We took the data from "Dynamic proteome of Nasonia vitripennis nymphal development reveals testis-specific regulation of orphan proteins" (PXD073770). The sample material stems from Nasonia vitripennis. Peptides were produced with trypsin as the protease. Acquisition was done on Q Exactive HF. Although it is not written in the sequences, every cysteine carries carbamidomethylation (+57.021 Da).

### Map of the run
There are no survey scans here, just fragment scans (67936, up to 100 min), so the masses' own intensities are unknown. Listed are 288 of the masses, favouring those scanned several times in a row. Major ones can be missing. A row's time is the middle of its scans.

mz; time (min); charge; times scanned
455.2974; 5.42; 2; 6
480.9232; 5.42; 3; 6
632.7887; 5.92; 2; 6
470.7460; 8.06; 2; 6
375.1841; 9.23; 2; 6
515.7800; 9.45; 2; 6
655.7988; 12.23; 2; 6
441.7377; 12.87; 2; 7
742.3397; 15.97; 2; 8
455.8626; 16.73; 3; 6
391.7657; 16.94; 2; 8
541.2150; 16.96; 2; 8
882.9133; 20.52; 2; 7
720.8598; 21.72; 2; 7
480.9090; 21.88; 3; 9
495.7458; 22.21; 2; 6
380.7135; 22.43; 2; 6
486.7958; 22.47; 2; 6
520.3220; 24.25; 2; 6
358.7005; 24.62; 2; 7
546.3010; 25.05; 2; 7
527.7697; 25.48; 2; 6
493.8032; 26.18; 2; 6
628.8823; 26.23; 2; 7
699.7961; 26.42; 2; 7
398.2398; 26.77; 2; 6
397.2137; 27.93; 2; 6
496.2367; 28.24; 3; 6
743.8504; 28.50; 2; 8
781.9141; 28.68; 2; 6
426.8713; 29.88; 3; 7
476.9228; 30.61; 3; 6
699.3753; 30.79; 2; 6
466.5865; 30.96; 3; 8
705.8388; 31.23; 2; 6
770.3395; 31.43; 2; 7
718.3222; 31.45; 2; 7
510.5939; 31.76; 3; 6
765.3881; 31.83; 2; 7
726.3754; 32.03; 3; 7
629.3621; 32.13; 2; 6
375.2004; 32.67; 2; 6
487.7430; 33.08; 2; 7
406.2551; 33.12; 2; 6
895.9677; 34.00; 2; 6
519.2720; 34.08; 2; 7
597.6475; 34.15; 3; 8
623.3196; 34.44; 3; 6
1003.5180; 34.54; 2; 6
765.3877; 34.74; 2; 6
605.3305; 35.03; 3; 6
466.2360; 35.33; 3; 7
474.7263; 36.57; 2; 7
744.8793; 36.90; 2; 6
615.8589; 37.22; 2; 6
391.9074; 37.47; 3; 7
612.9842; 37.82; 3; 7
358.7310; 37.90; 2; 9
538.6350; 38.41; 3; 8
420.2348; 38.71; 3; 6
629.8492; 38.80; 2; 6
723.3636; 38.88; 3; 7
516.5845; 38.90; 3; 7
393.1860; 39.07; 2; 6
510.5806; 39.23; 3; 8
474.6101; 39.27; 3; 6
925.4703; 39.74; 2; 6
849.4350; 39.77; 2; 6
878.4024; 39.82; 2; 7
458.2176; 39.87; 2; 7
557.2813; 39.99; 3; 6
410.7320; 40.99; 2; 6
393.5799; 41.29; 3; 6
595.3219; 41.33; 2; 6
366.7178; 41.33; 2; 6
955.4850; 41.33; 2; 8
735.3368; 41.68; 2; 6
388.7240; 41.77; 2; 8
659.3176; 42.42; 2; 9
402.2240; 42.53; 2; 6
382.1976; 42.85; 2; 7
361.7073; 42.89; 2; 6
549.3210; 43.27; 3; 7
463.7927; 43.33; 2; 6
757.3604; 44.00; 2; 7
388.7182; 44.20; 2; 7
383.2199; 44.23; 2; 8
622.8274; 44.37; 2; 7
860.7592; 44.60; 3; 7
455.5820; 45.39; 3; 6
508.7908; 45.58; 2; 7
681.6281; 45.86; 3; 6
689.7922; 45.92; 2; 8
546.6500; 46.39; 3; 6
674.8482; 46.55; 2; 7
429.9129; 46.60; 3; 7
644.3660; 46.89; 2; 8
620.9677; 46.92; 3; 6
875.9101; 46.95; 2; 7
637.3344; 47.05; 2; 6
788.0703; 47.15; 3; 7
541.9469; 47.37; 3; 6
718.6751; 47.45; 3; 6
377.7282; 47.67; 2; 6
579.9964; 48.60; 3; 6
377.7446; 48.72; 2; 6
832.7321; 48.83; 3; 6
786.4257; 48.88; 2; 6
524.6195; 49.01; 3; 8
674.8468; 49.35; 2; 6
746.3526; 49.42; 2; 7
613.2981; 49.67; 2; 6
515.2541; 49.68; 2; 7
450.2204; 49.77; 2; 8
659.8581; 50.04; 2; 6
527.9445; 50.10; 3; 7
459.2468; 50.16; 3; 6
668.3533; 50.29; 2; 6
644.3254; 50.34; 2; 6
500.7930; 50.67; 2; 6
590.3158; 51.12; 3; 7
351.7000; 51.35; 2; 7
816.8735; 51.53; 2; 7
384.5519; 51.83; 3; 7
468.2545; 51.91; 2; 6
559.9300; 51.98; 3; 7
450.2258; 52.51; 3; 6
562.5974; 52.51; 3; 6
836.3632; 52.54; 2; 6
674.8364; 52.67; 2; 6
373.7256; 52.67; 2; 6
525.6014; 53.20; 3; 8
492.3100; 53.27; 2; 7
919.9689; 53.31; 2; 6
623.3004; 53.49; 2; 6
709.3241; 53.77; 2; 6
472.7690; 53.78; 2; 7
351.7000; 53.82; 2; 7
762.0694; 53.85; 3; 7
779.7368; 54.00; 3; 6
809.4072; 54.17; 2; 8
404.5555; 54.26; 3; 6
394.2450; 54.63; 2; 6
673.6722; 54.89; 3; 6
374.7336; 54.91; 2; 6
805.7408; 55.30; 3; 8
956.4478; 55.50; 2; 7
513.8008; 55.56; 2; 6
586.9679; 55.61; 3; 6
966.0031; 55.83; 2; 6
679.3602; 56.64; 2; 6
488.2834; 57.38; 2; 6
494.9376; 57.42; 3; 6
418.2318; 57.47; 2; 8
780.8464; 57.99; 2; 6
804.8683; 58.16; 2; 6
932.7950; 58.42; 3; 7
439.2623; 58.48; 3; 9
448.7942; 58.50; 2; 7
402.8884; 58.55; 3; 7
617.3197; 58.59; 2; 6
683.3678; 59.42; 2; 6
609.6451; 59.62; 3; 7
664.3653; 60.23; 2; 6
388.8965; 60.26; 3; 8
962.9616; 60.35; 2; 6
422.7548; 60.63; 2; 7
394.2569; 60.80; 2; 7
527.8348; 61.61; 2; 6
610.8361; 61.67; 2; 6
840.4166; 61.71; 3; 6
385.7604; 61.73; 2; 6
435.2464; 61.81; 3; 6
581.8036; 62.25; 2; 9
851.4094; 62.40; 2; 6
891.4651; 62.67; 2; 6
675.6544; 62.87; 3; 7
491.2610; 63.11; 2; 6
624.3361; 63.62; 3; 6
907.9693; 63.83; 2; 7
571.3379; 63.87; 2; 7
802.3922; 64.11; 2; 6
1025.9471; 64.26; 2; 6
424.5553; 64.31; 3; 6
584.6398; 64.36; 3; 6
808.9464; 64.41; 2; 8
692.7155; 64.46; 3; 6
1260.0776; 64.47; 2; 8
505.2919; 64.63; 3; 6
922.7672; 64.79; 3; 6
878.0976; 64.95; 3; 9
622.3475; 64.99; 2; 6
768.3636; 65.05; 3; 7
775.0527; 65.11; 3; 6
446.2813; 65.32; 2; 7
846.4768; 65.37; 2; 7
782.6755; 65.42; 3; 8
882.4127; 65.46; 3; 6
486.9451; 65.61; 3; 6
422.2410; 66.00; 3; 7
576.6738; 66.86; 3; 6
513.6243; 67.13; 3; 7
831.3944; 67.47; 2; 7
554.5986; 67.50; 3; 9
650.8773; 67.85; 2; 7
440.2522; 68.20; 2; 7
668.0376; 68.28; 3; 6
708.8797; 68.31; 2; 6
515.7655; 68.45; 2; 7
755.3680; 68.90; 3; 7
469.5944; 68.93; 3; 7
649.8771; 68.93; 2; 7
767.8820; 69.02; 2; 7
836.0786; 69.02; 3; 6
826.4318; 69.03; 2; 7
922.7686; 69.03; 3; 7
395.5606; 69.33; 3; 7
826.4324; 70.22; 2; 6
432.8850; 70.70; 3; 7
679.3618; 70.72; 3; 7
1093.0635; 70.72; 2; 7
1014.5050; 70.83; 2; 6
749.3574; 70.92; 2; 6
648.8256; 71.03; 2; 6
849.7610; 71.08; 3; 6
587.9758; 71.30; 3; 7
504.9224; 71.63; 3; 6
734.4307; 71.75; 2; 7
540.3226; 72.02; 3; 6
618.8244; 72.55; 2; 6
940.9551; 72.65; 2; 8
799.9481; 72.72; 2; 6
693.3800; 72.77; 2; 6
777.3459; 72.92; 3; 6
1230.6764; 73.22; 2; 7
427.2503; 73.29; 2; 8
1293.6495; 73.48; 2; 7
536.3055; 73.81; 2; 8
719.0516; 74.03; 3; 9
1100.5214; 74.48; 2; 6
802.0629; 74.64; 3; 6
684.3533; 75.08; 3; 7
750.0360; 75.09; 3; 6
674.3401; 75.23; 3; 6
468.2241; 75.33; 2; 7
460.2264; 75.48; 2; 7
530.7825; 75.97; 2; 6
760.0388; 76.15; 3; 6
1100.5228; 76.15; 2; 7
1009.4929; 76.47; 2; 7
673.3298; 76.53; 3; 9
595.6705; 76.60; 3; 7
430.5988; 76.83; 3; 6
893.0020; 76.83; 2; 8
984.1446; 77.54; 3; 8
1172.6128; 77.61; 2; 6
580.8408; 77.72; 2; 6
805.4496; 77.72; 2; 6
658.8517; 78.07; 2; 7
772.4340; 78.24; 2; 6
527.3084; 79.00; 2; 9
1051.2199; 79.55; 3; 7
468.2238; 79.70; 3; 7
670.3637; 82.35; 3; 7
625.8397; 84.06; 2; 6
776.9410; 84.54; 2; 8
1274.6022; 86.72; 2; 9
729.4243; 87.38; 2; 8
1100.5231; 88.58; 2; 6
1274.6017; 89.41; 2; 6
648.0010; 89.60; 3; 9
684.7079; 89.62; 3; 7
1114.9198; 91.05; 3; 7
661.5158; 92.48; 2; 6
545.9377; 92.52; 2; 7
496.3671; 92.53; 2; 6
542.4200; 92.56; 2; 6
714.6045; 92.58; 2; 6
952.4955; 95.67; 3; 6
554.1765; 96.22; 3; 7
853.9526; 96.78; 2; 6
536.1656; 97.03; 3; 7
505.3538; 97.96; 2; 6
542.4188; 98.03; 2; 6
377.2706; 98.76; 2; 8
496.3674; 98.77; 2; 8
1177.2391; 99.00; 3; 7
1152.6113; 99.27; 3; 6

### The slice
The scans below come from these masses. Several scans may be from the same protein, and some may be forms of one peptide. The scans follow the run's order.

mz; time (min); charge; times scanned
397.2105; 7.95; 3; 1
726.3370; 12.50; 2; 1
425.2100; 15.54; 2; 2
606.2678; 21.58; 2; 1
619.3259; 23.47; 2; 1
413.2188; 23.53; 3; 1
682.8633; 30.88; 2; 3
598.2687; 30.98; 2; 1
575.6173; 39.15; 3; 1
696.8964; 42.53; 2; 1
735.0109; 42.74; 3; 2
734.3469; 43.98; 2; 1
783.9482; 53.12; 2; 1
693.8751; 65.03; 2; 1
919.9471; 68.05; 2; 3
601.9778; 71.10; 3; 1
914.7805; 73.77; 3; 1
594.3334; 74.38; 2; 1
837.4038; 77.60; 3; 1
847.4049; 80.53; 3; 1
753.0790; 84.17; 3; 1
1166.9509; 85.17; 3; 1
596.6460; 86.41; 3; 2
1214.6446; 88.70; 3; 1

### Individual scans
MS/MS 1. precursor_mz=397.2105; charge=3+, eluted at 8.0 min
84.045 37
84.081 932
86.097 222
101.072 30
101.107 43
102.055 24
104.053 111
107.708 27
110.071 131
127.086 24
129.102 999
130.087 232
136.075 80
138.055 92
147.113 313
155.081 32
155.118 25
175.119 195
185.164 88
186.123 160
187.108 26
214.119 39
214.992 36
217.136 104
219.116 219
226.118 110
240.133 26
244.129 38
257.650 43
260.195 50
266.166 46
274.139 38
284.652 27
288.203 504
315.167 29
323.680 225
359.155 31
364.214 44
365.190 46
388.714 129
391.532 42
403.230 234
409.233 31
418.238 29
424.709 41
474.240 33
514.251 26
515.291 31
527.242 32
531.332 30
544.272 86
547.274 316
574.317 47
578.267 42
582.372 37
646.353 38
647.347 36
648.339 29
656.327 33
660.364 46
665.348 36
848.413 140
Candidates, best first:
- KNVSDDKDIR (99%)
From: Golgi apparatus protein 1 (A0A7M7H793)
Peak assignments:
| m/z | ion |
|---|---|
| 84.081 | immonium K-17 |
| 86.097 | immonium L/I |
| 101.107 | a_1 |
| 175.119 | y_1 |
| 226.118 | b_2-17 |
| 257.650 | y_4-17(2+) |
| 266.166 | y_4(2+) |
| 288.203 | y_2 |
| 315.167 | y_5-17(2+) |
| 323.680 | y_5(2+) |
| 359.155 | internal DDK |
| 391.532 | parent-17(3+) |
| 403.230 | y_3 |
| 424.709 | y_7(2+) |
| 474.240 | y_8(2+) |
| 527.242 | b_5-17 |
| 544.272 | b_5 |
| 646.353 | y_5 |
| 848.413 | y_7 |

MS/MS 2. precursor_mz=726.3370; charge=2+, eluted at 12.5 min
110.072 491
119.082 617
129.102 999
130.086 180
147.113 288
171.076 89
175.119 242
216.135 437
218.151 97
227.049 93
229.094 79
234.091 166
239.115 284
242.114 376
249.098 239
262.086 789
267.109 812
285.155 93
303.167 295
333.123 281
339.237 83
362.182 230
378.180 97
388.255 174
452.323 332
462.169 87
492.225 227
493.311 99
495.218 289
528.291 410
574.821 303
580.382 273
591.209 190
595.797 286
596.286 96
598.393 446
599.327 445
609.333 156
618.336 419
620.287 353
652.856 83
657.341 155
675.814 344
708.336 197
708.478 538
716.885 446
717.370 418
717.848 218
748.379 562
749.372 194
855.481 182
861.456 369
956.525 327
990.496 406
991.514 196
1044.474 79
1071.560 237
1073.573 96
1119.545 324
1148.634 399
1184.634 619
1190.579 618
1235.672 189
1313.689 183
Candidates, best first:
- TCAEEIKQNCAK (99%)
From: Golgi apparatus protein 1 (A0A7M7H793)
Peak assignments:
| m/z | ion |
|---|---|
| 129.102 | y_1-18 |
| 130.086 | y_1-17 |
| 147.113 | y_1 |
| 218.151 | y_2 |
| 234.091 | a_2 |
| 262.086 | b_2 |
| 333.123 | b_3 |
| 378.180 | y_3 |
| 462.169 | b_4 |
| 492.225 | y_4 |
| 591.209 | b_5 |
| 595.797 | y_10(2+) |
| 620.287 | y_5 |
| 675.814 | y_11(2+) |
| 748.379 | y_6 |
| 861.456 | y_7 |
| 990.496 | y_8 |
| 1119.545 | y_9 |
| 1190.579 | y_10 |

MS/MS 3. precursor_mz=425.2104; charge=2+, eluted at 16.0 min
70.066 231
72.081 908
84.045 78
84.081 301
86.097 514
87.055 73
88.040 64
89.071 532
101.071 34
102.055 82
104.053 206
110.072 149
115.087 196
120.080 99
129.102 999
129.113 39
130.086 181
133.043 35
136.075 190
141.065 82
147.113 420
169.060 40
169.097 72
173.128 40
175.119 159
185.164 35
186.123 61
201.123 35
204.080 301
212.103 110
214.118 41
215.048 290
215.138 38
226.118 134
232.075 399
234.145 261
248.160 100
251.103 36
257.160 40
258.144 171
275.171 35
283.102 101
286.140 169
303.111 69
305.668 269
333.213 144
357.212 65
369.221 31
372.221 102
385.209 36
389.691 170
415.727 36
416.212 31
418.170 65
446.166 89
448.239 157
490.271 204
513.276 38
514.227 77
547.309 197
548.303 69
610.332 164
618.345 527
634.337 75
Candidates, best first:
- ACAVDVSK (99%)
From: Golgi apparatus protein 1 (A0A7M7H793)
Peak assignments:
| m/z | ion |
|---|---|
| 72.081 | immonium V |
| 84.081 | immonium K-17 |
| 88.040 | immonium D |
| 129.102 | y_1-18 |
| 130.086 | y_1-17 |
| 133.043 | immonium C(cam) |
| 147.113 | y_1 |
| 204.080 | a_2 |
| 232.075 | b_2 |
| 234.145 | y_2 |
| 286.140 | internal AVD |
| 303.111 | b_3 |
| 333.213 | y_3 |
| 385.209 | internal AVDV |
| 389.691 | y_7(2+) |
| 446.166 | internal CAVD |
| 448.239 | y_4 |
| 547.309 | y_5 |
| 618.345 | y_6 |

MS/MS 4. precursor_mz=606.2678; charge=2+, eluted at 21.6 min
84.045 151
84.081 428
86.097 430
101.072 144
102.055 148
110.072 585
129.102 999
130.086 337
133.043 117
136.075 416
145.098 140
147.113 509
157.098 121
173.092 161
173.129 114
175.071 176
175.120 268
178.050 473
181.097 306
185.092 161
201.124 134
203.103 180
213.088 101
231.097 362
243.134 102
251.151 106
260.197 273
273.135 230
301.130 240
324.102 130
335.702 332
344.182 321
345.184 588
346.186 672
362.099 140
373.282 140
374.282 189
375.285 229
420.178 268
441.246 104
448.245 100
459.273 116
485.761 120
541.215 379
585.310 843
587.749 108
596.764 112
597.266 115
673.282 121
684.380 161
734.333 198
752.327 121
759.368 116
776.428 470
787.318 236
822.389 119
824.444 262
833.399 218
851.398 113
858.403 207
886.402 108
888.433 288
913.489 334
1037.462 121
Candidates, best first:
- YCGM(ox)VPQGAGR (90%)
From: Golgi apparatus protein 1 (A0A7M7H793)
Peak assignments:
| m/z | ion |
|---|---|
| 84.045 | immonium Q-17 |
| 101.072 | immonium Q |
| 133.043 | immonium C(cam) |
| 136.075 | immonium Y |
| 175.120 | y_1 |
| 324.102 | b_2 |
| 585.310 | y_6 |
| 597.266 | parent-18(2+) |
| 684.380 | y_7 |
| 824.444 | y_9-64 |
| 888.433 | y_9 |

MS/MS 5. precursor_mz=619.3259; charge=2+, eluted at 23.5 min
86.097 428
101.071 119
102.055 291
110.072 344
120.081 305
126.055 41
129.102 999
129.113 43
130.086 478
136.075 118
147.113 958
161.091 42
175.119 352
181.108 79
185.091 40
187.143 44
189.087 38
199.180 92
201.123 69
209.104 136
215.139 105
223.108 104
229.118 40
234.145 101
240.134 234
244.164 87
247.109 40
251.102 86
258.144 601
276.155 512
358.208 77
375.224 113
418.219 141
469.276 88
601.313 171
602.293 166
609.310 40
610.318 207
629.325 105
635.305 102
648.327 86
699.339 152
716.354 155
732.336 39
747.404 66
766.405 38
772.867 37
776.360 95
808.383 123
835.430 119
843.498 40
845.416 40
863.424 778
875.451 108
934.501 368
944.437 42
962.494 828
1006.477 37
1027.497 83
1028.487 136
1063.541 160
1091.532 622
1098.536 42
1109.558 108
Candidates, best first:
- LTREESFVEK (99%)
From: Coatomer subunit gamma (A0A7M7PXV6)
Peak assignments:
| m/z | ion |
|---|---|
| 86.097 | immonium L/I |
| 102.055 | immonium E |
| 120.081 | immonium F |
| 129.102 | y_1-18 |
| 129.113 | immonium R |
| 130.086 | y_1-17 |
| 147.113 | y_1 |
| 187.143 | a_2 |
| 201.123 | internal VE-28 |
| 215.139 | b_2 |
| 229.118 | internal VE |
| 258.144 | y_2-18 |
| 276.155 | y_2 |
| 375.224 | y_3 |
| 610.318 | parent-18(2+) |
| 629.325 | b_5 |
| 716.354 | b_6 |
| 835.430 | a_7 |
| 845.416 | b_7-18 |
| 863.424 | b_7 |
| 934.501 | a_8 |
| 962.494 | b_8 |
| 1006.477 | y_8-17 |
| 1063.541 | a_9 |
| 1091.532 | b_9 |

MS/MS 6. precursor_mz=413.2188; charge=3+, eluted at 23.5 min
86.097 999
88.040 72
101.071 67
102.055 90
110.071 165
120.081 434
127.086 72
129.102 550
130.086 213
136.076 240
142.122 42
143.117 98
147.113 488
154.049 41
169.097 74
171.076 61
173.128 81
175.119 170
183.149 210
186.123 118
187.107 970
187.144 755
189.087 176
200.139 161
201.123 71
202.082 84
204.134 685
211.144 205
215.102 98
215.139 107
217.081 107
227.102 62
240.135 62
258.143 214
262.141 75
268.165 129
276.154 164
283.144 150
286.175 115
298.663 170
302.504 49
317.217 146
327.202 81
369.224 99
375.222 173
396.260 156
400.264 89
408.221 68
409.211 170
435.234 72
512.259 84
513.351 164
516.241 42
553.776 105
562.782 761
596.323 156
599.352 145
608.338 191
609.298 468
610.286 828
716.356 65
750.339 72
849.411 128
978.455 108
The same neutral mass as scan 5, at another charge and at about the same time. Shared peaks include that scan's b_2, b_6, y_1, y_2 and y_3.
Candidates, best first:
- LTREESFVEK (99%)
From: Coatomer subunit gamma (A0A7M7PXV6)
Peak assignments:
| m/z | ion |
|---|---|
| 86.097 | immonium L/I |
| 102.055 | immonium E |
| 120.081 | immonium F |
| 129.102 | y_1-18 |
| 130.086 | y_1-17 |
| 147.113 | y_1 |
| 186.123 | b_3(2+) |
| 187.144 | a_2 |
| 215.139 | b_2 |
| 258.143 | y_2-18 |
| 276.154 | y_2 |
| 375.222 | y_3 |
| 512.259 | y_8(2+) |
| 516.241 | internal TREE |
| 553.776 | y_9-18(2+) |
| 562.782 | y_9(2+) |
| 716.356 | b_6 |

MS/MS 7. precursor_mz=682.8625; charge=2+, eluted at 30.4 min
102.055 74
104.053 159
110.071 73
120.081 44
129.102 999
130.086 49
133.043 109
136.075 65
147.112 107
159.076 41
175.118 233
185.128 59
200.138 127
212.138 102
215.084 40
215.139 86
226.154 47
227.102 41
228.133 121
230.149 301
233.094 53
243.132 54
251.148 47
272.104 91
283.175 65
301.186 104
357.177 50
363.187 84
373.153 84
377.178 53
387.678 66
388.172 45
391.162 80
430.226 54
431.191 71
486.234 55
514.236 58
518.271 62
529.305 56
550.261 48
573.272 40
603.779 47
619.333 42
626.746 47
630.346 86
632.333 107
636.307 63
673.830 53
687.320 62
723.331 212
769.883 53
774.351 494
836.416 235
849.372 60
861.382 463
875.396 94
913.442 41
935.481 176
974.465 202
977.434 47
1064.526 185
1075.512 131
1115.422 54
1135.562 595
Candidates, best first:
- TKAEVISCLSEK (90%)
From: Golgi apparatus protein 1 (A0A7M7H793)
Peak assignments:
| m/z | ion |
|---|---|
| 102.055 | immonium E |
| 129.102 | y_1-18 |
| 130.086 | y_1-17 |
| 133.043 | immonium C(cam) |
| 147.112 | y_1 |
| 212.138 | b_2-18 |
| 230.149 | b_2 |
| 283.175 | b_3-18 |
| 301.186 | b_3 |
| 363.187 | y_3 |
| 430.226 | b_4 |
| 632.333 | y_11(2+) |
| 723.331 | y_6 |
| 836.416 | y_7 |
| 935.481 | y_8 |
| 1064.526 | y_9 |
| 1135.562 | y_10 |
Looks chimeric with: GTMTLSPYHSDR, 2+, precursor 682.82. Ions: b_2 159.076, y_1 175.118, y_3 377.178, b_4 391.162, y_4 514.236, y_6 774.351, y_7 861.382, y_8 974.465, y_9 1075.512

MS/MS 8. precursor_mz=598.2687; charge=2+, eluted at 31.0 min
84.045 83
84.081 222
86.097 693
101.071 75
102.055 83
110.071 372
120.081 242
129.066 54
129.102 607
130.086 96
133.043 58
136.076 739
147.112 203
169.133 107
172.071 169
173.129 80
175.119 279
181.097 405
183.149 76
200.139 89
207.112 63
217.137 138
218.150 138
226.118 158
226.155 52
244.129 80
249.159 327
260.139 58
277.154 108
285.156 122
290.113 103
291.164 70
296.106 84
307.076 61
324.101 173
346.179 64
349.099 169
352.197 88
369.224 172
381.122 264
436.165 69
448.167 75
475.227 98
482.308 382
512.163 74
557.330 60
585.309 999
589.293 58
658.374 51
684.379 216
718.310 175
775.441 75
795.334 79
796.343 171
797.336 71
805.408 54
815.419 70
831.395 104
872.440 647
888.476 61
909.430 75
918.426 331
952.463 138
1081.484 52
Compared with scan 4, the neutral mass is about 16.00 Da lighter. Shared peaks include scan 4's b_2, y_1, y_6 and y_7. Moved by the same mass: scan 4's y_9 to 872.440.
Candidates, best first:
- YCGMVPQGAGR (99%)
From: Golgi apparatus protein 1 (A0A7M7H793)
Peak assignments:
| m/z | ion |
|---|---|
| 84.045 | immonium Q-17 |
| 101.071 | immonium Q |
| 133.043 | immonium C(cam) |
| 136.076 | immonium Y |
| 175.119 | y_1 |
| 296.106 | a_2 |
| 324.101 | b_2 |
| 349.099 | internal CGM |
| 381.122 | b_3 |
| 448.167 | internal CGMV |
| 512.163 | b_4 |
| 585.309 | y_6 |
| 684.379 | y_7 |
| 815.419 | y_8 |
| 872.440 | y_9 |

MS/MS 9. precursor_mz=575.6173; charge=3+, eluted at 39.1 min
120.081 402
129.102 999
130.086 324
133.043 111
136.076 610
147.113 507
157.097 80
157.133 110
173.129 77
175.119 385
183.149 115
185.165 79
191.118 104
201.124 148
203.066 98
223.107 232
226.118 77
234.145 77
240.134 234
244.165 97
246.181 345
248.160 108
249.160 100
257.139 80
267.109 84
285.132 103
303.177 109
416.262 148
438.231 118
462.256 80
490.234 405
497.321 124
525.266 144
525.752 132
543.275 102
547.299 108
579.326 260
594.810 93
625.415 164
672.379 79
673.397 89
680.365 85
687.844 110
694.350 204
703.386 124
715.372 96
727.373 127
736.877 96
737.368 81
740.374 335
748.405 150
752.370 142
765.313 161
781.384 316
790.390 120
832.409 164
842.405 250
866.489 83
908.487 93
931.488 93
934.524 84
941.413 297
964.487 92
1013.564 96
Candidates, best first:
- EKVADLQCSDYIQR (90%)
From: Golgi apparatus protein 1 (A0A7M7H793)
Peak assignments:
| m/z | ion |
|---|---|
| 133.043 | immonium C(cam) |
| 136.076 | immonium Y |
| 175.119 | y_1 |
| 240.134 | b_2-18 |
| 303.177 | y_2 |
| 416.262 | y_3 |
| 525.266 | b_5-18 |
| 543.275 | b_5 |
| 579.326 | y_4 |
| 694.350 | y_5 |
| 781.384 | y_6 |
| 941.413 | y_7 |

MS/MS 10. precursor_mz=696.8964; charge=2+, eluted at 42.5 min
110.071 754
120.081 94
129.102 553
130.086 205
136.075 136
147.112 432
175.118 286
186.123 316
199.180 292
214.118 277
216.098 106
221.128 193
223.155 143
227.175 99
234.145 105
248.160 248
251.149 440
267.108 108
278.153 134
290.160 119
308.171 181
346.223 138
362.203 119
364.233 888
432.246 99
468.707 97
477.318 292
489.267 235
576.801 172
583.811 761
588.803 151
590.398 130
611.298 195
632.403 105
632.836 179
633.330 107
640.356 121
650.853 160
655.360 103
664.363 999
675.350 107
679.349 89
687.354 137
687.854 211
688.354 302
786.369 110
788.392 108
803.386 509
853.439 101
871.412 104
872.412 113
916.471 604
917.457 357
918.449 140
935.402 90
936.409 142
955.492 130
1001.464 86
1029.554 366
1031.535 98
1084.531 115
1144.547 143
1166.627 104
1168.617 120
Candidates, best first:
- ILHLLGQEGPTSK (99%)
From: Coatomer subunit gamma (A0A7M7PXV6)
Peak assignments:
| m/z | ion |
|---|---|
| 110.071 | immonium H |
| 129.102 | y_1-18 |
| 130.086 | y_1-17 |
| 147.112 | y_1 |
| 199.180 | a_2 |
| 223.155 | internal LH-28 |
| 227.175 | b_2 |
| 234.145 | y_2 |
| 251.149 | internal LH |
| 346.223 | b_3-18 |
| 364.233 | b_3 |
| 432.246 | y_4 |
| 477.318 | b_4 |
| 489.267 | y_5 |
| 583.811 | y_11(2+) |
| 590.398 | b_5 |
| 640.356 | y_12(2+) |
| 786.369 | y_8-17 |
| 803.386 | y_8 |
| 916.471 | y_9 |
| 1029.554 | y_10 |

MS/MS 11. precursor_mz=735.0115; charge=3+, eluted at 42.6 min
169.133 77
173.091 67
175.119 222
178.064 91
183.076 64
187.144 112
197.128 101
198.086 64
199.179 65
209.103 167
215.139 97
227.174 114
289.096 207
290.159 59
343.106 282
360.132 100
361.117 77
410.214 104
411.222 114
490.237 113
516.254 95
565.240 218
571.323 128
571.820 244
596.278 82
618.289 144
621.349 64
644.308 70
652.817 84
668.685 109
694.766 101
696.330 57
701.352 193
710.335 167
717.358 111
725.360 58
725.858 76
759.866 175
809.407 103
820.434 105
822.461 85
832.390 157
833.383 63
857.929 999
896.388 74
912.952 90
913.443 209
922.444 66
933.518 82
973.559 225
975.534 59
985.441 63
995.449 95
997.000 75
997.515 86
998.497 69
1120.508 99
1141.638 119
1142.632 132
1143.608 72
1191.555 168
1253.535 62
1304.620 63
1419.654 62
Candidates, best first:
- EACQPVVDIACKDVQGGNSR (99%)
From: Golgi apparatus protein 1 (A0A7M7H793)
Peak assignments:
| m/z | ion |
|---|---|
| 169.133 | internal PV-28 |
| 173.091 | a_2 |
| 175.119 | y_1 |
| 183.076 | b_2-18 |
| 197.128 | internal PV |
| 289.096 | internal CQ |
| 343.106 | b_3-18 |
| 360.132 | internal ACQ |
| 361.117 | b_3 |
| 411.222 | internal PVVD |
| 490.237 | y_5 |
| 596.278 | y_11(2+) |
| 618.289 | y_6 |
| 644.308 | y_12-17(2+) |
| 652.817 | y_12(2+) |
| 710.335 | y_13(2+) |
| 717.358 | y_7 |
| 759.866 | y_14(2+) |
| 809.407 | y_15(2+) |
| 832.390 | y_8 |
| 857.929 | y_16(2+) |
| 912.952 | y_17-18(2+) |
| 913.443 | y_17-17(2+) |
| 995.449 | b_9-17 |
| 1120.508 | y_10 |
| 1191.555 | y_11 |
| 1304.620 | y_12 |
| 1419.654 | y_13 |

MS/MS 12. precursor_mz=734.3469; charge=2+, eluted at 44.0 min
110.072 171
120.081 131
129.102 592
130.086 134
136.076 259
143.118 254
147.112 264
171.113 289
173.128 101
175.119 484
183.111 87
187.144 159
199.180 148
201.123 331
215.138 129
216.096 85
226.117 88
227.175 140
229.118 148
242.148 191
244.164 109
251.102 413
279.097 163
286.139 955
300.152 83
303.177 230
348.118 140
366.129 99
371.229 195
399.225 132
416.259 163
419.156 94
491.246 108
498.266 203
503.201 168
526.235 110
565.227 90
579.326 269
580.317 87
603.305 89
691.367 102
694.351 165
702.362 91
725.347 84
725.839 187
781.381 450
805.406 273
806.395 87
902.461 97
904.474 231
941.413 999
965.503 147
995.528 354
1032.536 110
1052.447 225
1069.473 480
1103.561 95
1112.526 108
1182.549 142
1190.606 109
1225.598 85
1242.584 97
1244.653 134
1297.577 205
Relative to scan 9, the neutral mass is about 257.15 Da lighter. Recurring here: scan 9's y_1, y_2, y_3, y_4, y_5, y_6 and y_7.
Candidates, best first:
- VADLQCSDYIQR (99%)
From: Golgi apparatus protein 1 (A0A7M7H793)
Peak assignments:
| m/z | ion |
|---|---|
| 136.076 | immonium Y |
| 143.118 | a_2 |
| 171.113 | b_2 |
| 175.119 | y_1 |
| 201.123 | internal DL-28 |
| 229.118 | internal DL |
| 242.148 | internal LQ |
| 251.102 | internal DY-28 |
| 279.097 | internal DY |
| 286.139 | b_3 |
| 303.177 | y_2 |
| 348.118 | internal SDY-18 |
| 366.129 | internal SDY |
| 371.229 | a_4 |
| 399.225 | b_4 |
| 416.259 | y_3 |
| 526.235 | y_8-18(2+) |
| 579.326 | y_4 |
| 694.351 | y_5 |
| 725.347 | parent-18(2+) |
| 725.839 | parent-17(2+) |
| 781.381 | y_6 |
| 941.413 | y_7 |
| 1052.447 | b_9 |
| 1069.473 | y_8 |
| 1182.549 | y_9 |
| 1297.577 | y_10 |

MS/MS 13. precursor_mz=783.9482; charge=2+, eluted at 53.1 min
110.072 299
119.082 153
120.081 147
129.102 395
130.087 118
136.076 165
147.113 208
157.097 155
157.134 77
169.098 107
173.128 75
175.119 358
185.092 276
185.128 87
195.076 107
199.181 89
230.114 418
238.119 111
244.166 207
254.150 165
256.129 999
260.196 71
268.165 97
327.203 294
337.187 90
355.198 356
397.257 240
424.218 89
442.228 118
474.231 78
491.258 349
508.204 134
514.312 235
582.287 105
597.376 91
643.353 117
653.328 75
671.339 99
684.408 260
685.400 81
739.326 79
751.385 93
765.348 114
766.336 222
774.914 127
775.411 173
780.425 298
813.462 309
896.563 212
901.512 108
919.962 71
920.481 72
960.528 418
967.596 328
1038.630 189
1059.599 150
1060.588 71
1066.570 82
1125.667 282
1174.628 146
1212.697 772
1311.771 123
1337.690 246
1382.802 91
Candidates, best first:
- SPAVSSAALVSTVHLK (99%)
From: Coatomer subunit gamma (A0A7M7PXV6)
Peak assignments:
| m/z | ion |
|---|---|
| 110.072 | immonium H |
| 129.102 | y_1-18 |
| 130.087 | y_1-17 |
| 147.113 | y_1 |
| 157.097 | a_2 |
| 157.134 | internal AL-28 |
| 169.098 | internal PA |
| 185.092 | b_2 |
| 185.128 | internal AL |
| 238.119 | b_3-18 |
| 256.129 | b_3 |
| 260.196 | y_2 |
| 268.165 | internal PAV |
| 327.203 | a_4 |
| 337.187 | b_4-18 |
| 355.198 | b_4 |
| 397.257 | y_3 |
| 424.218 | b_5-18 |
| 442.228 | b_5 |
| 582.287 | b_7-18 |
| 597.376 | y_5 |
| 653.328 | b_8-18 |
| 671.339 | b_8 |
| 684.408 | y_6 |
| 896.563 | y_8 |
| 967.596 | y_9 |
| 1038.630 | y_10 |
| 1125.667 | y_11 |
| 1212.697 | y_12 |
| 1311.771 | y_13 |
| 1382.802 | y_14 |
Looks chimeric with: TQYDVFGLEPNRK, 2+, precursor 783.90. Ions: b_2 230.114, b_4 508.204, y_4 514.312, y_5 643.353, y_7 813.462, y_8 960.528, y_9 1059.599, y_10 1174.628, y_11 1337.690

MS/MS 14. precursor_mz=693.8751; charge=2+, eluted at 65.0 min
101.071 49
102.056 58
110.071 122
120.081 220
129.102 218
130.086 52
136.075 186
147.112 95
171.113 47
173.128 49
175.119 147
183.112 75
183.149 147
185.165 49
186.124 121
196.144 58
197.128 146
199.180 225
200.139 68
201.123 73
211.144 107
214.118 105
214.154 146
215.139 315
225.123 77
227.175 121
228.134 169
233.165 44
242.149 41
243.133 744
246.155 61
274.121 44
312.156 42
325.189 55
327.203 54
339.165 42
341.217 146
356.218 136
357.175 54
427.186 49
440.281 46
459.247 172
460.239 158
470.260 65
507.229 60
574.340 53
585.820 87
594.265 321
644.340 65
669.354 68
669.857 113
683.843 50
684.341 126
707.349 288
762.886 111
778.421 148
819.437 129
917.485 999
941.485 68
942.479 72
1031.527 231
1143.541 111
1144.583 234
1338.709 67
Candidates, best first:
- IELNPIISTACR (99%)
From: Golgi apparatus protein 1 (A0A7M7H793)
Peak assignments:
| m/z | ion |
|---|---|
| 102.056 | immonium E |
| 173.128 | internal IS-28 |
| 175.119 | y_1 |
| 183.112 | internal IS-18 |
| 183.149 | internal PI-28 |
| 199.180 | internal II-28 |
| 200.139 | internal LN-28 |
| 201.123 | internal IS |
| 211.144 | internal PI |
| 215.139 | a_2 |
| 225.123 | b_2-18 |
| 227.175 | internal II |
| 228.134 | internal LN |
| 243.133 | b_2 |
| 325.189 | internal LNP |
| 339.165 | internal ELN-18 |
| 356.218 | b_3 |
| 357.175 | internal ELN |
| 459.247 | y_8(2+) |
| 470.260 | b_4 |
| 507.229 | y_4 |
| 594.265 | y_5 |
| 707.349 | y_6 |
| 917.485 | y_8 |
| 1031.527 | y_9 |

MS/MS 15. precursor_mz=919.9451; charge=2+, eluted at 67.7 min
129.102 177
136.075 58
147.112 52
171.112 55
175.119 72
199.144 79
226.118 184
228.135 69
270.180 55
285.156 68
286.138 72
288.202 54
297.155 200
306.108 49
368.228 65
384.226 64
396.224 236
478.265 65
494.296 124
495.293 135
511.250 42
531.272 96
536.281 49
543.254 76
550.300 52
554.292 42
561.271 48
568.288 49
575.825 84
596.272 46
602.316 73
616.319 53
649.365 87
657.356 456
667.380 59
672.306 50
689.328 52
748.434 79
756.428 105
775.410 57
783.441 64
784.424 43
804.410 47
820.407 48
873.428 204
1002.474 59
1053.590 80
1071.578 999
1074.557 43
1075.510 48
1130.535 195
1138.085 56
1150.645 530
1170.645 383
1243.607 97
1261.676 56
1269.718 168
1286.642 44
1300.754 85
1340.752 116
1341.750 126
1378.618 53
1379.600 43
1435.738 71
Candidates, best first:
- GDIFYLGAEPSSPSAEAK (90%)
From: Protein crumbs (A0A7M7Q221)
Peak assignments:
| m/z | ion |
|---|---|
| 129.102 | y_1-18 |
| 136.075 | immonium Y |
| 147.112 | y_1 |
| 286.138 | b_3 |
| 596.272 | b_5 |
| 602.316 | y_6 |
| 873.428 | y_9 |
| 1002.474 | y_10 |
| 1130.535 | y_12 |
| 1243.607 | y_13 |

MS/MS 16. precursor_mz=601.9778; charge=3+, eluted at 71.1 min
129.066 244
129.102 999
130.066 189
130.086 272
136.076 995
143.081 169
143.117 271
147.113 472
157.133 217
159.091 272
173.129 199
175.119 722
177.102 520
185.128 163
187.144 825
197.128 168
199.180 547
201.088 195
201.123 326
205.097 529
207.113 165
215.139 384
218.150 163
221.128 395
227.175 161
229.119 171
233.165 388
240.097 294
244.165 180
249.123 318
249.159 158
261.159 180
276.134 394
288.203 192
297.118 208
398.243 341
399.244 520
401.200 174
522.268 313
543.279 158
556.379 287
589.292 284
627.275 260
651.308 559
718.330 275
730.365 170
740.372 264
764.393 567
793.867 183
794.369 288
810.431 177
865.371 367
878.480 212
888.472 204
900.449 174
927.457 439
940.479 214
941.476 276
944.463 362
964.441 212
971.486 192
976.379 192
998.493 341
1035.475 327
Candidates, best first:
- AAIADTIIAVM(ox)EGNAEAK (99%)
From: Coatomer subunit gamma (A0A7M7PXV6)
Peak assignments:
| m/z | ion |
|---|---|
| 129.102 | y_1-18 |
| 130.086 | y_1-17 |
| 143.081 | b_2 |
| 147.113 | y_1 |
| 201.123 | y_2-17 |
| 218.150 | y_2 |
| 401.200 | y_4-17 |
| 543.279 | b_6 |
| 589.292 | y_6 |
| 718.330 | y_7 |
| 865.371 | y_8 |
| 964.441 | y_9 |
| 1035.475 | y_10 |
Looks chimeric with: GFAYIEFAER, 2+, precursor 601.80. Ions: y_1 175.119, b_2 205.097, b_3 276.134, y_4 522.268, y_5 651.308, y_6 764.393, y_7 927.457, y_8 998.493

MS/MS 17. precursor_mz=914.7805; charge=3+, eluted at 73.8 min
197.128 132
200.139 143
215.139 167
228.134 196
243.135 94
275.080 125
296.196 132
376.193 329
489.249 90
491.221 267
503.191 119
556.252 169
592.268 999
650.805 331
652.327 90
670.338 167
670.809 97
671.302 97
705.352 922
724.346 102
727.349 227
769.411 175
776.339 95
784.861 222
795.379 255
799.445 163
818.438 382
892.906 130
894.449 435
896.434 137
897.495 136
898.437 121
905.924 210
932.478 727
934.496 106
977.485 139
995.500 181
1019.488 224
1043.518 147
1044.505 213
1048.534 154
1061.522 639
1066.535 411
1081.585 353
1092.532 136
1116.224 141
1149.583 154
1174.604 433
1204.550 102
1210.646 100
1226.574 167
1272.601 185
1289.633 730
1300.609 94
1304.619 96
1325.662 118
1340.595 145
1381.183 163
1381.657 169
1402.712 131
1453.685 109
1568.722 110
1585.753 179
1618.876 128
Candidates, best first:
- VAM(ox)THPAAVTACNLDLENLITDSNR (99%)
From: Coatomer subunit gamma (A0A7M7PXV6)
Peak assignments:
| m/z | ion |
|---|---|
| 197.128 | internal IT-18 |
| 200.139 | internal NL-28 |
| 215.139 | internal IT |
| 228.134 | internal NL |
| 243.135 | internal LE |
| 275.080 | internal CN |
| 376.193 | y_3 |
| 489.249 | b_10-18(2+) |
| 491.221 | y_4 |
| 503.191 | internal CNLD |
| 556.252 | b_5 |
| 592.268 | y_5 |
| 670.809 | b_13(2+) |
| 705.352 | y_6 |
| 724.346 | b_7 |
| 727.349 | b_14(2+) |
| 784.861 | b_15(2+) |
| 795.379 | b_8 |
| 818.438 | y_7 |
| 894.449 | b_9 |
| 905.924 | b_17(2+) |
| 932.478 | y_8 |
| 977.485 | b_10-18 |
| 995.500 | b_10 |
| 1019.488 | b_19(2+) |
| 1043.518 | y_9-18 |
| 1044.505 | y_9-17 |
| 1048.534 | b_11-18 |
| 1061.522 | y_9 |
| 1066.535 | b_11 |
| 1174.604 | y_10 |
| 1226.574 | b_12 |
| 1272.601 | y_11-17 |
| 1289.633 | y_11 |
| 1340.595 | b_13 |
| 1402.712 | y_12 |
| 1453.685 | b_14 |
| 1568.722 | b_15 |

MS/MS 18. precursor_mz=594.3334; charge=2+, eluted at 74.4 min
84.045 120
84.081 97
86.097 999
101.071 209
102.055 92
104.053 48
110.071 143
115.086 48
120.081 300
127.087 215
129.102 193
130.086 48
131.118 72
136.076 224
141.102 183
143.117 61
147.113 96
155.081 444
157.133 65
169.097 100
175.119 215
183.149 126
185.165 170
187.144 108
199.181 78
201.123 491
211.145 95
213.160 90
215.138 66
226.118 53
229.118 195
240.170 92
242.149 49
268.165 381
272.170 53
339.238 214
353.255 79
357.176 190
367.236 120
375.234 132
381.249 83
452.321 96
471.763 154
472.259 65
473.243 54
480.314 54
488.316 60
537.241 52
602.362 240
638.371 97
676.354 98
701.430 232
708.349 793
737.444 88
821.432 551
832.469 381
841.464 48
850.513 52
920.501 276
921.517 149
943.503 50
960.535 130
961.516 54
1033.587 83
Candidates, best first:
- GPLVLPCLYR (99%)
From: Golgi apparatus protein 1 (A0A7M7H793)
Peak assignments:
| m/z | ion |
|---|---|
| 86.097 | immonium L/I |
| 127.087 | a_2 |
| 136.076 | immonium Y |
| 155.081 | b_2 |
| 175.119 | y_1 |
| 183.149 | internal PL-28 |
| 185.165 | internal LV-28 |
| 211.145 | internal PL |
| 213.160 | internal LV |
| 240.170 | a_3 |
| 268.165 | b_3 |
| 339.238 | a_4 |
| 367.236 | b_4 |
| 452.321 | a_5 |
| 480.314 | b_5 |
| 708.349 | y_5 |
| 821.432 | y_6 |
| 832.469 | b_8-18 |
| 920.501 | y_7 |
| 1033.587 | y_8 |
Looks chimeric with: DLQMVNISLR, 2+, precursor 594.82. Ions: b_2 229.118, b_3 357.176, y_3 375.234, y_4 488.316, y_5 602.362, y_6 701.430, y_8 960.535

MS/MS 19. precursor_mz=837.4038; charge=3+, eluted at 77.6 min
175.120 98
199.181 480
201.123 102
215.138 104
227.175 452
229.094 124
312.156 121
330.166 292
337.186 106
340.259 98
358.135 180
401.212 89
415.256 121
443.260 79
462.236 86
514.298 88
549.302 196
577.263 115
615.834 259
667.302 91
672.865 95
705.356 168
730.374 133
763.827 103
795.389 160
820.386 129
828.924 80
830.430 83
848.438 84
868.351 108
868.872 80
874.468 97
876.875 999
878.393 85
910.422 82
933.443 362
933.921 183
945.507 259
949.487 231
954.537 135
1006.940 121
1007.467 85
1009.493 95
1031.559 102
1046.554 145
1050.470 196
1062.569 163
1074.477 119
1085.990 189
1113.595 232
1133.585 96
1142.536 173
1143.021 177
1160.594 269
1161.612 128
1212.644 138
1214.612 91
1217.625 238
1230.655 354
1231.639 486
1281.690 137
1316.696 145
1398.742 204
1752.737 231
Candidates, best first:
- IIIASFLPECQNDVDKFQCGR (90%)
From: Golgi apparatus protein 1 (A0A7M7H793)
Peak assignments:
| m/z | ion |
|---|---|
| 175.120 | y_1 |
| 199.181 | a_2 |
| 227.175 | b_2 |
| 340.259 | b_3 |
| 358.135 | internal QND |
| 667.302 | y_5 |
| 763.827 | y_12(2+) |
| 795.389 | y_6 |
| 868.351 | y_14-17(2+) |
| 876.875 | y_14(2+) |
| 910.422 | y_7 |
| 1006.940 | y_16(2+) |
| 1009.493 | y_8 |
| 1050.470 | y_17(2+) |
| 1085.990 | y_18(2+) |
| 1142.536 | y_19(2+) |
| 1752.737 | y_14 |
Looks chimeric with: LTDIANLLDKDWEK, 2+, precursor 837.45. Ions: b_2 215.138, b_3 330.166, y_3 462.236, y_4 577.263, y_5 705.356, y_6 820.386, y_8 1046.554, y_9 1160.594, b_11 1212.644, y_10 1231.639

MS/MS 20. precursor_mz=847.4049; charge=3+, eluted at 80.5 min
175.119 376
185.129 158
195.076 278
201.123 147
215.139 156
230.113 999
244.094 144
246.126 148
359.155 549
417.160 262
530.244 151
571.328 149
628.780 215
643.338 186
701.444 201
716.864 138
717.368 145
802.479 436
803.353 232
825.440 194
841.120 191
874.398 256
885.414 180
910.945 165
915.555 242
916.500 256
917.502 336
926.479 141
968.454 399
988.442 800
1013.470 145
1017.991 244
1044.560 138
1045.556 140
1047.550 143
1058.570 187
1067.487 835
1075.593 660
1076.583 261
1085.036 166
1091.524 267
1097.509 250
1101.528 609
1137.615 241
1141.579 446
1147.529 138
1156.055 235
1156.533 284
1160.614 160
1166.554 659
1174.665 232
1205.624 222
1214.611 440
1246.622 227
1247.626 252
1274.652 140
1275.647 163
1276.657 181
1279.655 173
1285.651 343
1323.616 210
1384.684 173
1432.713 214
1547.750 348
Candidates, best first:
- TQEFVDSSVDFALLNACHTMVR (99%)
From: Golgi apparatus protein 1 (A0A7M7H793)
Peak assignments:
| m/z | ion |
|---|---|
| 175.119 | y_1 |
| 230.113 | b_2 |
| 359.155 | b_3 |
| 643.338 | y_5 |
| 716.864 | y_12(2+) |
| 717.368 | y_12(2+) M+1 |
| 874.398 | y_7 |
| 910.945 | y_16(2+) |
| 968.454 | y_17(2+) |
| 988.442 | y_8 |
| 1017.991 | y_18(2+) |
| 1091.524 | y_19(2+) |
| 1101.528 | y_9 |
| 1147.529 | y_20-17(2+) |
| 1156.055 | y_20(2+) |
| 1214.611 | y_10 |
| 1285.651 | y_11 |
| 1432.713 | y_12 |
| 1547.750 | y_13 |

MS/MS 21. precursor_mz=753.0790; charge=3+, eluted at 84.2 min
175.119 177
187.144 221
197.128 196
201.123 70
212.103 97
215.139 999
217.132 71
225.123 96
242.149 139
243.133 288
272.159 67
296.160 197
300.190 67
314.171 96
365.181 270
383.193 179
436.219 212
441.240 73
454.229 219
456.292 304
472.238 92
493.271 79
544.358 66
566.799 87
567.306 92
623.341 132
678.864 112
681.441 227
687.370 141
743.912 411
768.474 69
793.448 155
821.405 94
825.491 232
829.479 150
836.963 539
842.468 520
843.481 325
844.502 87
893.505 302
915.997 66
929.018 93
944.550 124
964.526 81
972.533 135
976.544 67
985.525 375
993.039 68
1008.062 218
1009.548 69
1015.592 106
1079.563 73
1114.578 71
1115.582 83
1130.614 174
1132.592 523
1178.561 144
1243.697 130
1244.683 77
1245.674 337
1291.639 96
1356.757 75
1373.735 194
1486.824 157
Candidates, best first:
- EIASAISVLQLFCGSPKPALR (90%)
From: Coatomer subunit gamma (A0A7M7PXV6)
Peak assignments:
| m/z | ion |
|---|---|
| 175.119 | y_1 |
| 201.123 | internal IS |
| 215.139 | a_2 |
| 225.123 | b_2-18 |
| 242.149 | internal LQ |
| 243.133 | b_2 |
| 272.159 | internal IAS |
| 296.160 | b_3-18 |
| 300.190 | internal ISV |
| 314.171 | b_3 |
| 383.193 | b_4-18 |
| 454.229 | b_5-18 |
| 456.292 | y_4 |
| 472.238 | b_5 |
| 493.271 | y_9(2+) |
| 566.799 | y_10(2+) |
| 567.306 | y_10(2+) M+1 |
| 623.341 | y_11(2+) |
| 678.864 | y_12-17(2+) |
| 681.441 | y_6 |
| 687.370 | y_12(2+) |
| 743.912 | y_13(2+) |
| 768.474 | y_7 |
| 793.448 | y_14(2+) |
| 825.491 | y_8 |
| 836.963 | y_15(2+) |
| 893.505 | y_16(2+) |
| 929.018 | y_17(2+) |
| 972.533 | y_18(2+) |
| 985.525 | y_9 |
| 1008.062 | y_19(2+) |
| 1114.578 | y_10-18 |
| 1115.582 | y_10-18 M+1 |
| 1132.592 | y_10 |
| 1245.674 | y_11 |
| 1373.735 | y_12 |
| 1486.824 | y_13 |

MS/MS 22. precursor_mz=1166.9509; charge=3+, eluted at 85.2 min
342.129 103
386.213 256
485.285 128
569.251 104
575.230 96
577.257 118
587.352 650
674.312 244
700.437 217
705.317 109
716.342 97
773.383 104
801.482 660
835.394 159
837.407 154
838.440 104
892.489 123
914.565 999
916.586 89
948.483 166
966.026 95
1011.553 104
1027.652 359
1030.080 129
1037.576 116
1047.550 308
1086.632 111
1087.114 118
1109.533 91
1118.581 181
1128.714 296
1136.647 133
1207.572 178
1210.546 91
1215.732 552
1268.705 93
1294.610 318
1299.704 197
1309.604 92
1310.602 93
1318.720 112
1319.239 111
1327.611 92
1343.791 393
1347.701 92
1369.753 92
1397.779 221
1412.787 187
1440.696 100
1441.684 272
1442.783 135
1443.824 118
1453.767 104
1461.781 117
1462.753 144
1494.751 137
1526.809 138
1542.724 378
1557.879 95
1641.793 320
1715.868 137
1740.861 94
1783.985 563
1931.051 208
Candidates, best first:
- LGYNEQGTTYTVLKFPEDVQSTIITLPTTLR (99%)
From: Coatomer subunit gamma (A0A7M7PXV6)
Peak assignments:
| m/z | ion |
|---|---|
| 342.129 | internal PED |
| 577.257 | b_5 |
| 587.352 | y_5 |
| 700.437 | y_6 |
| 705.317 | b_6 |
| 801.482 | y_7 |
| 892.489 | y_16(2+) |
| 914.565 | y_8 |
| 966.026 | y_17(2+) |
| 1027.652 | y_9 |
| 1030.080 | y_18(2+) |
| 1086.632 | y_19(2+) |
| 1128.714 | y_10 |
| 1210.546 | b_11-18 |
| 1215.732 | y_11 |
| 1309.604 | b_12-18 |
| 1310.602 | b_12-17 |
| 1318.720 | y_23(2+) |
| 1327.611 | b_12 |
| 1343.791 | y_12 |
| 1397.779 | y_25(2+) |
| 1440.696 | b_13 |
| 1461.781 | y_26(2+) |
| 1557.879 | y_14 |
| 1715.868 | b_15 |
| 1783.985 | y_16 |
| 1931.051 | y_17 |
Looks chimeric with: DTAFGTVVTFSCPLGQEFATGK, 2+, precursor 1167.06. Ions: y_8 837.407, y_10 1047.550, y_11 1207.572, y_12 1294.610, y_13 1441.684, y_14 1542.724, y_15 1641.793, y_16 1740.861

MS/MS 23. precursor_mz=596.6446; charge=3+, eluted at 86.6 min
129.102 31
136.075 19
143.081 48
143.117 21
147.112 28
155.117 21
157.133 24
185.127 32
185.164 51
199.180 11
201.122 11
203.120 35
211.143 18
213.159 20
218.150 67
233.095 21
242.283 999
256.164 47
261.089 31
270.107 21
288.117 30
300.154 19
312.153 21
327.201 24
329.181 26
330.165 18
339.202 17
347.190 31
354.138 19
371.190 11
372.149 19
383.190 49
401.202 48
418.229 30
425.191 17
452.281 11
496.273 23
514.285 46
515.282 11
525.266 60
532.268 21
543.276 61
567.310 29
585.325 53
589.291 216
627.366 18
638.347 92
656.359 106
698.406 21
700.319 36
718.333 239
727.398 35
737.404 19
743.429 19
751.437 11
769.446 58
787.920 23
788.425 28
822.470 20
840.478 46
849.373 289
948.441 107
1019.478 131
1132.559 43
Compared with scan 16, this peptide measures about 16.00 Da lighter. Recurring here: scan 16's b_2, b_6, y_1, y_2, y_6 and y_7. Moved by the same mass: that scan's y_8 to 849.373, y_9 to 948.441, y_10 to 1019.478.
Candidates, best first:
- AAIADTIIAVMEGNAEAK (99%)
From: Coatomer subunit gamma (A0A7M7PXV6)
Peak assignments:
| m/z | ion |
|---|---|
| 129.102 | y_1-18 |
| 143.081 | b_2 |
| 147.112 | y_1 |
| 157.133 | internal AI-28 |
| 185.127 | internal AI |
| 201.122 | y_2-17 |
| 218.150 | y_2 |
| 233.095 | internal ME-28 |
| 256.164 | b_3 |
| 261.089 | internal ME |
| 270.107 | internal ADT-18 |
| 288.117 | internal ADT |
| 300.154 | internal IAD |
| 327.201 | b_4 |
| 329.181 | y_3-18 |
| 330.165 | y_3-17 |
| 347.190 | y_3 |
| 371.190 | internal AIAD |
| 372.149 | internal EGNA |
| 401.202 | y_4-17 |
| 418.229 | y_4 |
| 425.191 | y_8(2+) |
| 515.282 | a_6 |
| 525.266 | b_6-18 |
| 532.268 | y_5 |
| 543.276 | b_6 |
| 589.291 | y_6 |
| 638.347 | b_7-18 |
| 656.359 | b_7 |
| 700.319 | y_7-18 |
| 718.333 | y_7 |
| 751.437 | b_8-18 |
| 769.446 | b_8 |
| 822.470 | b_9-18 |
| 840.478 | b_9 |
| 849.373 | y_8 |
| 948.441 | y_9 |
| 1019.478 | y_10 |
| 1132.559 | y_11 |

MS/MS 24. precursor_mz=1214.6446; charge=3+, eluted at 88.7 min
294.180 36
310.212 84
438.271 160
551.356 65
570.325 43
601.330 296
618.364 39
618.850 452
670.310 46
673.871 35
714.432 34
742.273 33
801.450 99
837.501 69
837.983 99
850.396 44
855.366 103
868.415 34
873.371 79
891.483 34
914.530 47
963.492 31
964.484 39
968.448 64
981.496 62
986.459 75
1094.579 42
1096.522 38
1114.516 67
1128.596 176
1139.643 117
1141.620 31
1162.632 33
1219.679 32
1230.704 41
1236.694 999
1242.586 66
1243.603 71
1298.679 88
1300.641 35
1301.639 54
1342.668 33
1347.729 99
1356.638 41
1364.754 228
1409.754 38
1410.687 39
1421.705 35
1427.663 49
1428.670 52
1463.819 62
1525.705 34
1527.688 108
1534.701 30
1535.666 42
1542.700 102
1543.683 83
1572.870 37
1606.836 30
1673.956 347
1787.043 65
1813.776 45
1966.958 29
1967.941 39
Candidates, best first:
- ATYYCTILQQNADPTILPLVQPPQLSIPSLER isolated at M+2 (98%)
From: Coatomer subunit gamma (A0A7M7PXV6)
Peak assignments:
| m/z | ion |
|---|---|
| 310.212 | internal PLV |
| 438.271 | internal PLVQ |
| 570.325 | y_10(2+) |
| 601.330 | y_5 |
| 618.850 | y_11(2+) |
| 673.871 | y_12-18(2+) |
| 801.450 | y_7 |
| 855.366 | b_7-18 |
| 914.530 | y_8 |
| 968.448 | b_8-18 |
| 986.459 | b_8 |
| 1096.522 | b_9-18 |
| 1114.516 | b_9 |
| 1139.643 | y_10 |
| 1219.679 | y_11-17 |
| 1236.694 | y_11 |
| 1242.586 | b_10 |
| 1347.729 | y_12-17 |
| 1356.638 | b_11 |
| 1364.754 | y_12 |
| 1427.663 | b_12 |
| 1428.670 | b_12 M+1 |
| 1463.819 | y_13 |
| 1542.700 | b_13 |
| 1673.956 | y_15 |
| 1787.043 | y_16 |
| 1966.958 | b_17 |

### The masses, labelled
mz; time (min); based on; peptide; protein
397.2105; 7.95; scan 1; KNVSDDKDIR; Golgi apparatus protein 1 (A0A7M7H793)
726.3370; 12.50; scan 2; TCAEEIKQNCAK; Golgi apparatus protein 1 (A0A7M7H793)
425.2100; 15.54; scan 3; ACAVDVSK; Golgi apparatus protein 1 (A0A7M7H793)
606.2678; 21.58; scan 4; YCGM(ox)VPQGAGR; Golgi apparatus protein 1 (A0A7M7H793)
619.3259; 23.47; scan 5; LTREESFVEK; Coatomer subunit gamma (A0A7M7PXV6)
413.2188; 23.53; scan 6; LTREESFVEK; Coatomer subunit gamma (A0A7M7PXV6)
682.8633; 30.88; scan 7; TKAEVISCLSEK; Golgi apparatus protein 1 (A0A7M7H793)
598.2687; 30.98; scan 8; YCGMVPQGAGR; Golgi apparatus protein 1 (A0A7M7H793)
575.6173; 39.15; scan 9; EKVADLQCSDYIQR; Golgi apparatus protein 1 (A0A7M7H793)
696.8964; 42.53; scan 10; ILHLLGQEGPTSK; Coatomer subunit gamma (A0A7M7PXV6)
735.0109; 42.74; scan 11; EACQPVVDIACKDVQGGNSR; Golgi apparatus protein 1 (A0A7M7H793)
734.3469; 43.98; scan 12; VADLQCSDYIQR; Golgi apparatus protein 1 (A0A7M7H793)
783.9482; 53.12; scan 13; SPAVSSAALVSTVHLK; Coatomer subunit gamma (A0A7M7PXV6)
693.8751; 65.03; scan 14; IELNPIISTACR; Golgi apparatus protein 1 (A0A7M7H793)
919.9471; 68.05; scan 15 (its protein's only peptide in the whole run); GDIFYLGAEPSSPSAEAK; Protein crumbs (A0A7M7Q221) (rests on one peptide)
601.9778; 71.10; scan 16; AAIADTIIAVM(ox)EGNAEAK; Coatomer subunit gamma (A0A7M7PXV6)
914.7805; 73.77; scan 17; VAM(ox)THPAAVTACNLDLENLITDSNR; Coatomer subunit gamma (A0A7M7PXV6)
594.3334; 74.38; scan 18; GPLVLPCLYR; Golgi apparatus protein 1 (A0A7M7H793)
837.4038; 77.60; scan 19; IIIASFLPECQNDVDKFQCGR; Golgi apparatus protein 1 (A0A7M7H793)
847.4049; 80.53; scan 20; TQEFVDSSVDFALLNACHTMVR; Golgi apparatus protein 1 (A0A7M7H793)
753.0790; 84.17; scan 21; EIASAISVLQLFCGSPKPALR; Coatomer subunit gamma (A0A7M7PXV6)
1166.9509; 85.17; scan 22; LGYNEQGTTYTVLKFPEDVQSTIITLPTTLR; Coatomer subunit gamma (A0A7M7PXV6)
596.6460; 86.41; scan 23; AAIADTIIAVMEGNAEAK; Coatomer subunit gamma (A0A7M7PXV6)
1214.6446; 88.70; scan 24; ATYYCTILQQNADPTILPLVQPPQLSIPSLER isolated at M+2; Coatomer subunit gamma (A0A7M7PXV6)

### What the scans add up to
- Scans 1, 2, 3, 4, 7, 8, 9, 11, 12, 14, 18, 19 and 20: 12 peptides of Golgi apparatus protein 1 (A0A7M7H793). These scans cover residues 180-193, 203-223, 346-355, 465-484, 553-562, 649-660, 737-748, 789-800, 832-853 and 1034-1052 of its 1142 residues.
- Scans 5, 6, 10, 13, 16, 17, 21, 22, 23 and 24: 8 peptides of Coatomer subunit gamma (A0A7M7PXV6). These scans cover residues 151-166, 281-301, 311-335, 412-429, 452-464, 525-556, 599-608 and 692-722 of its 873 residues.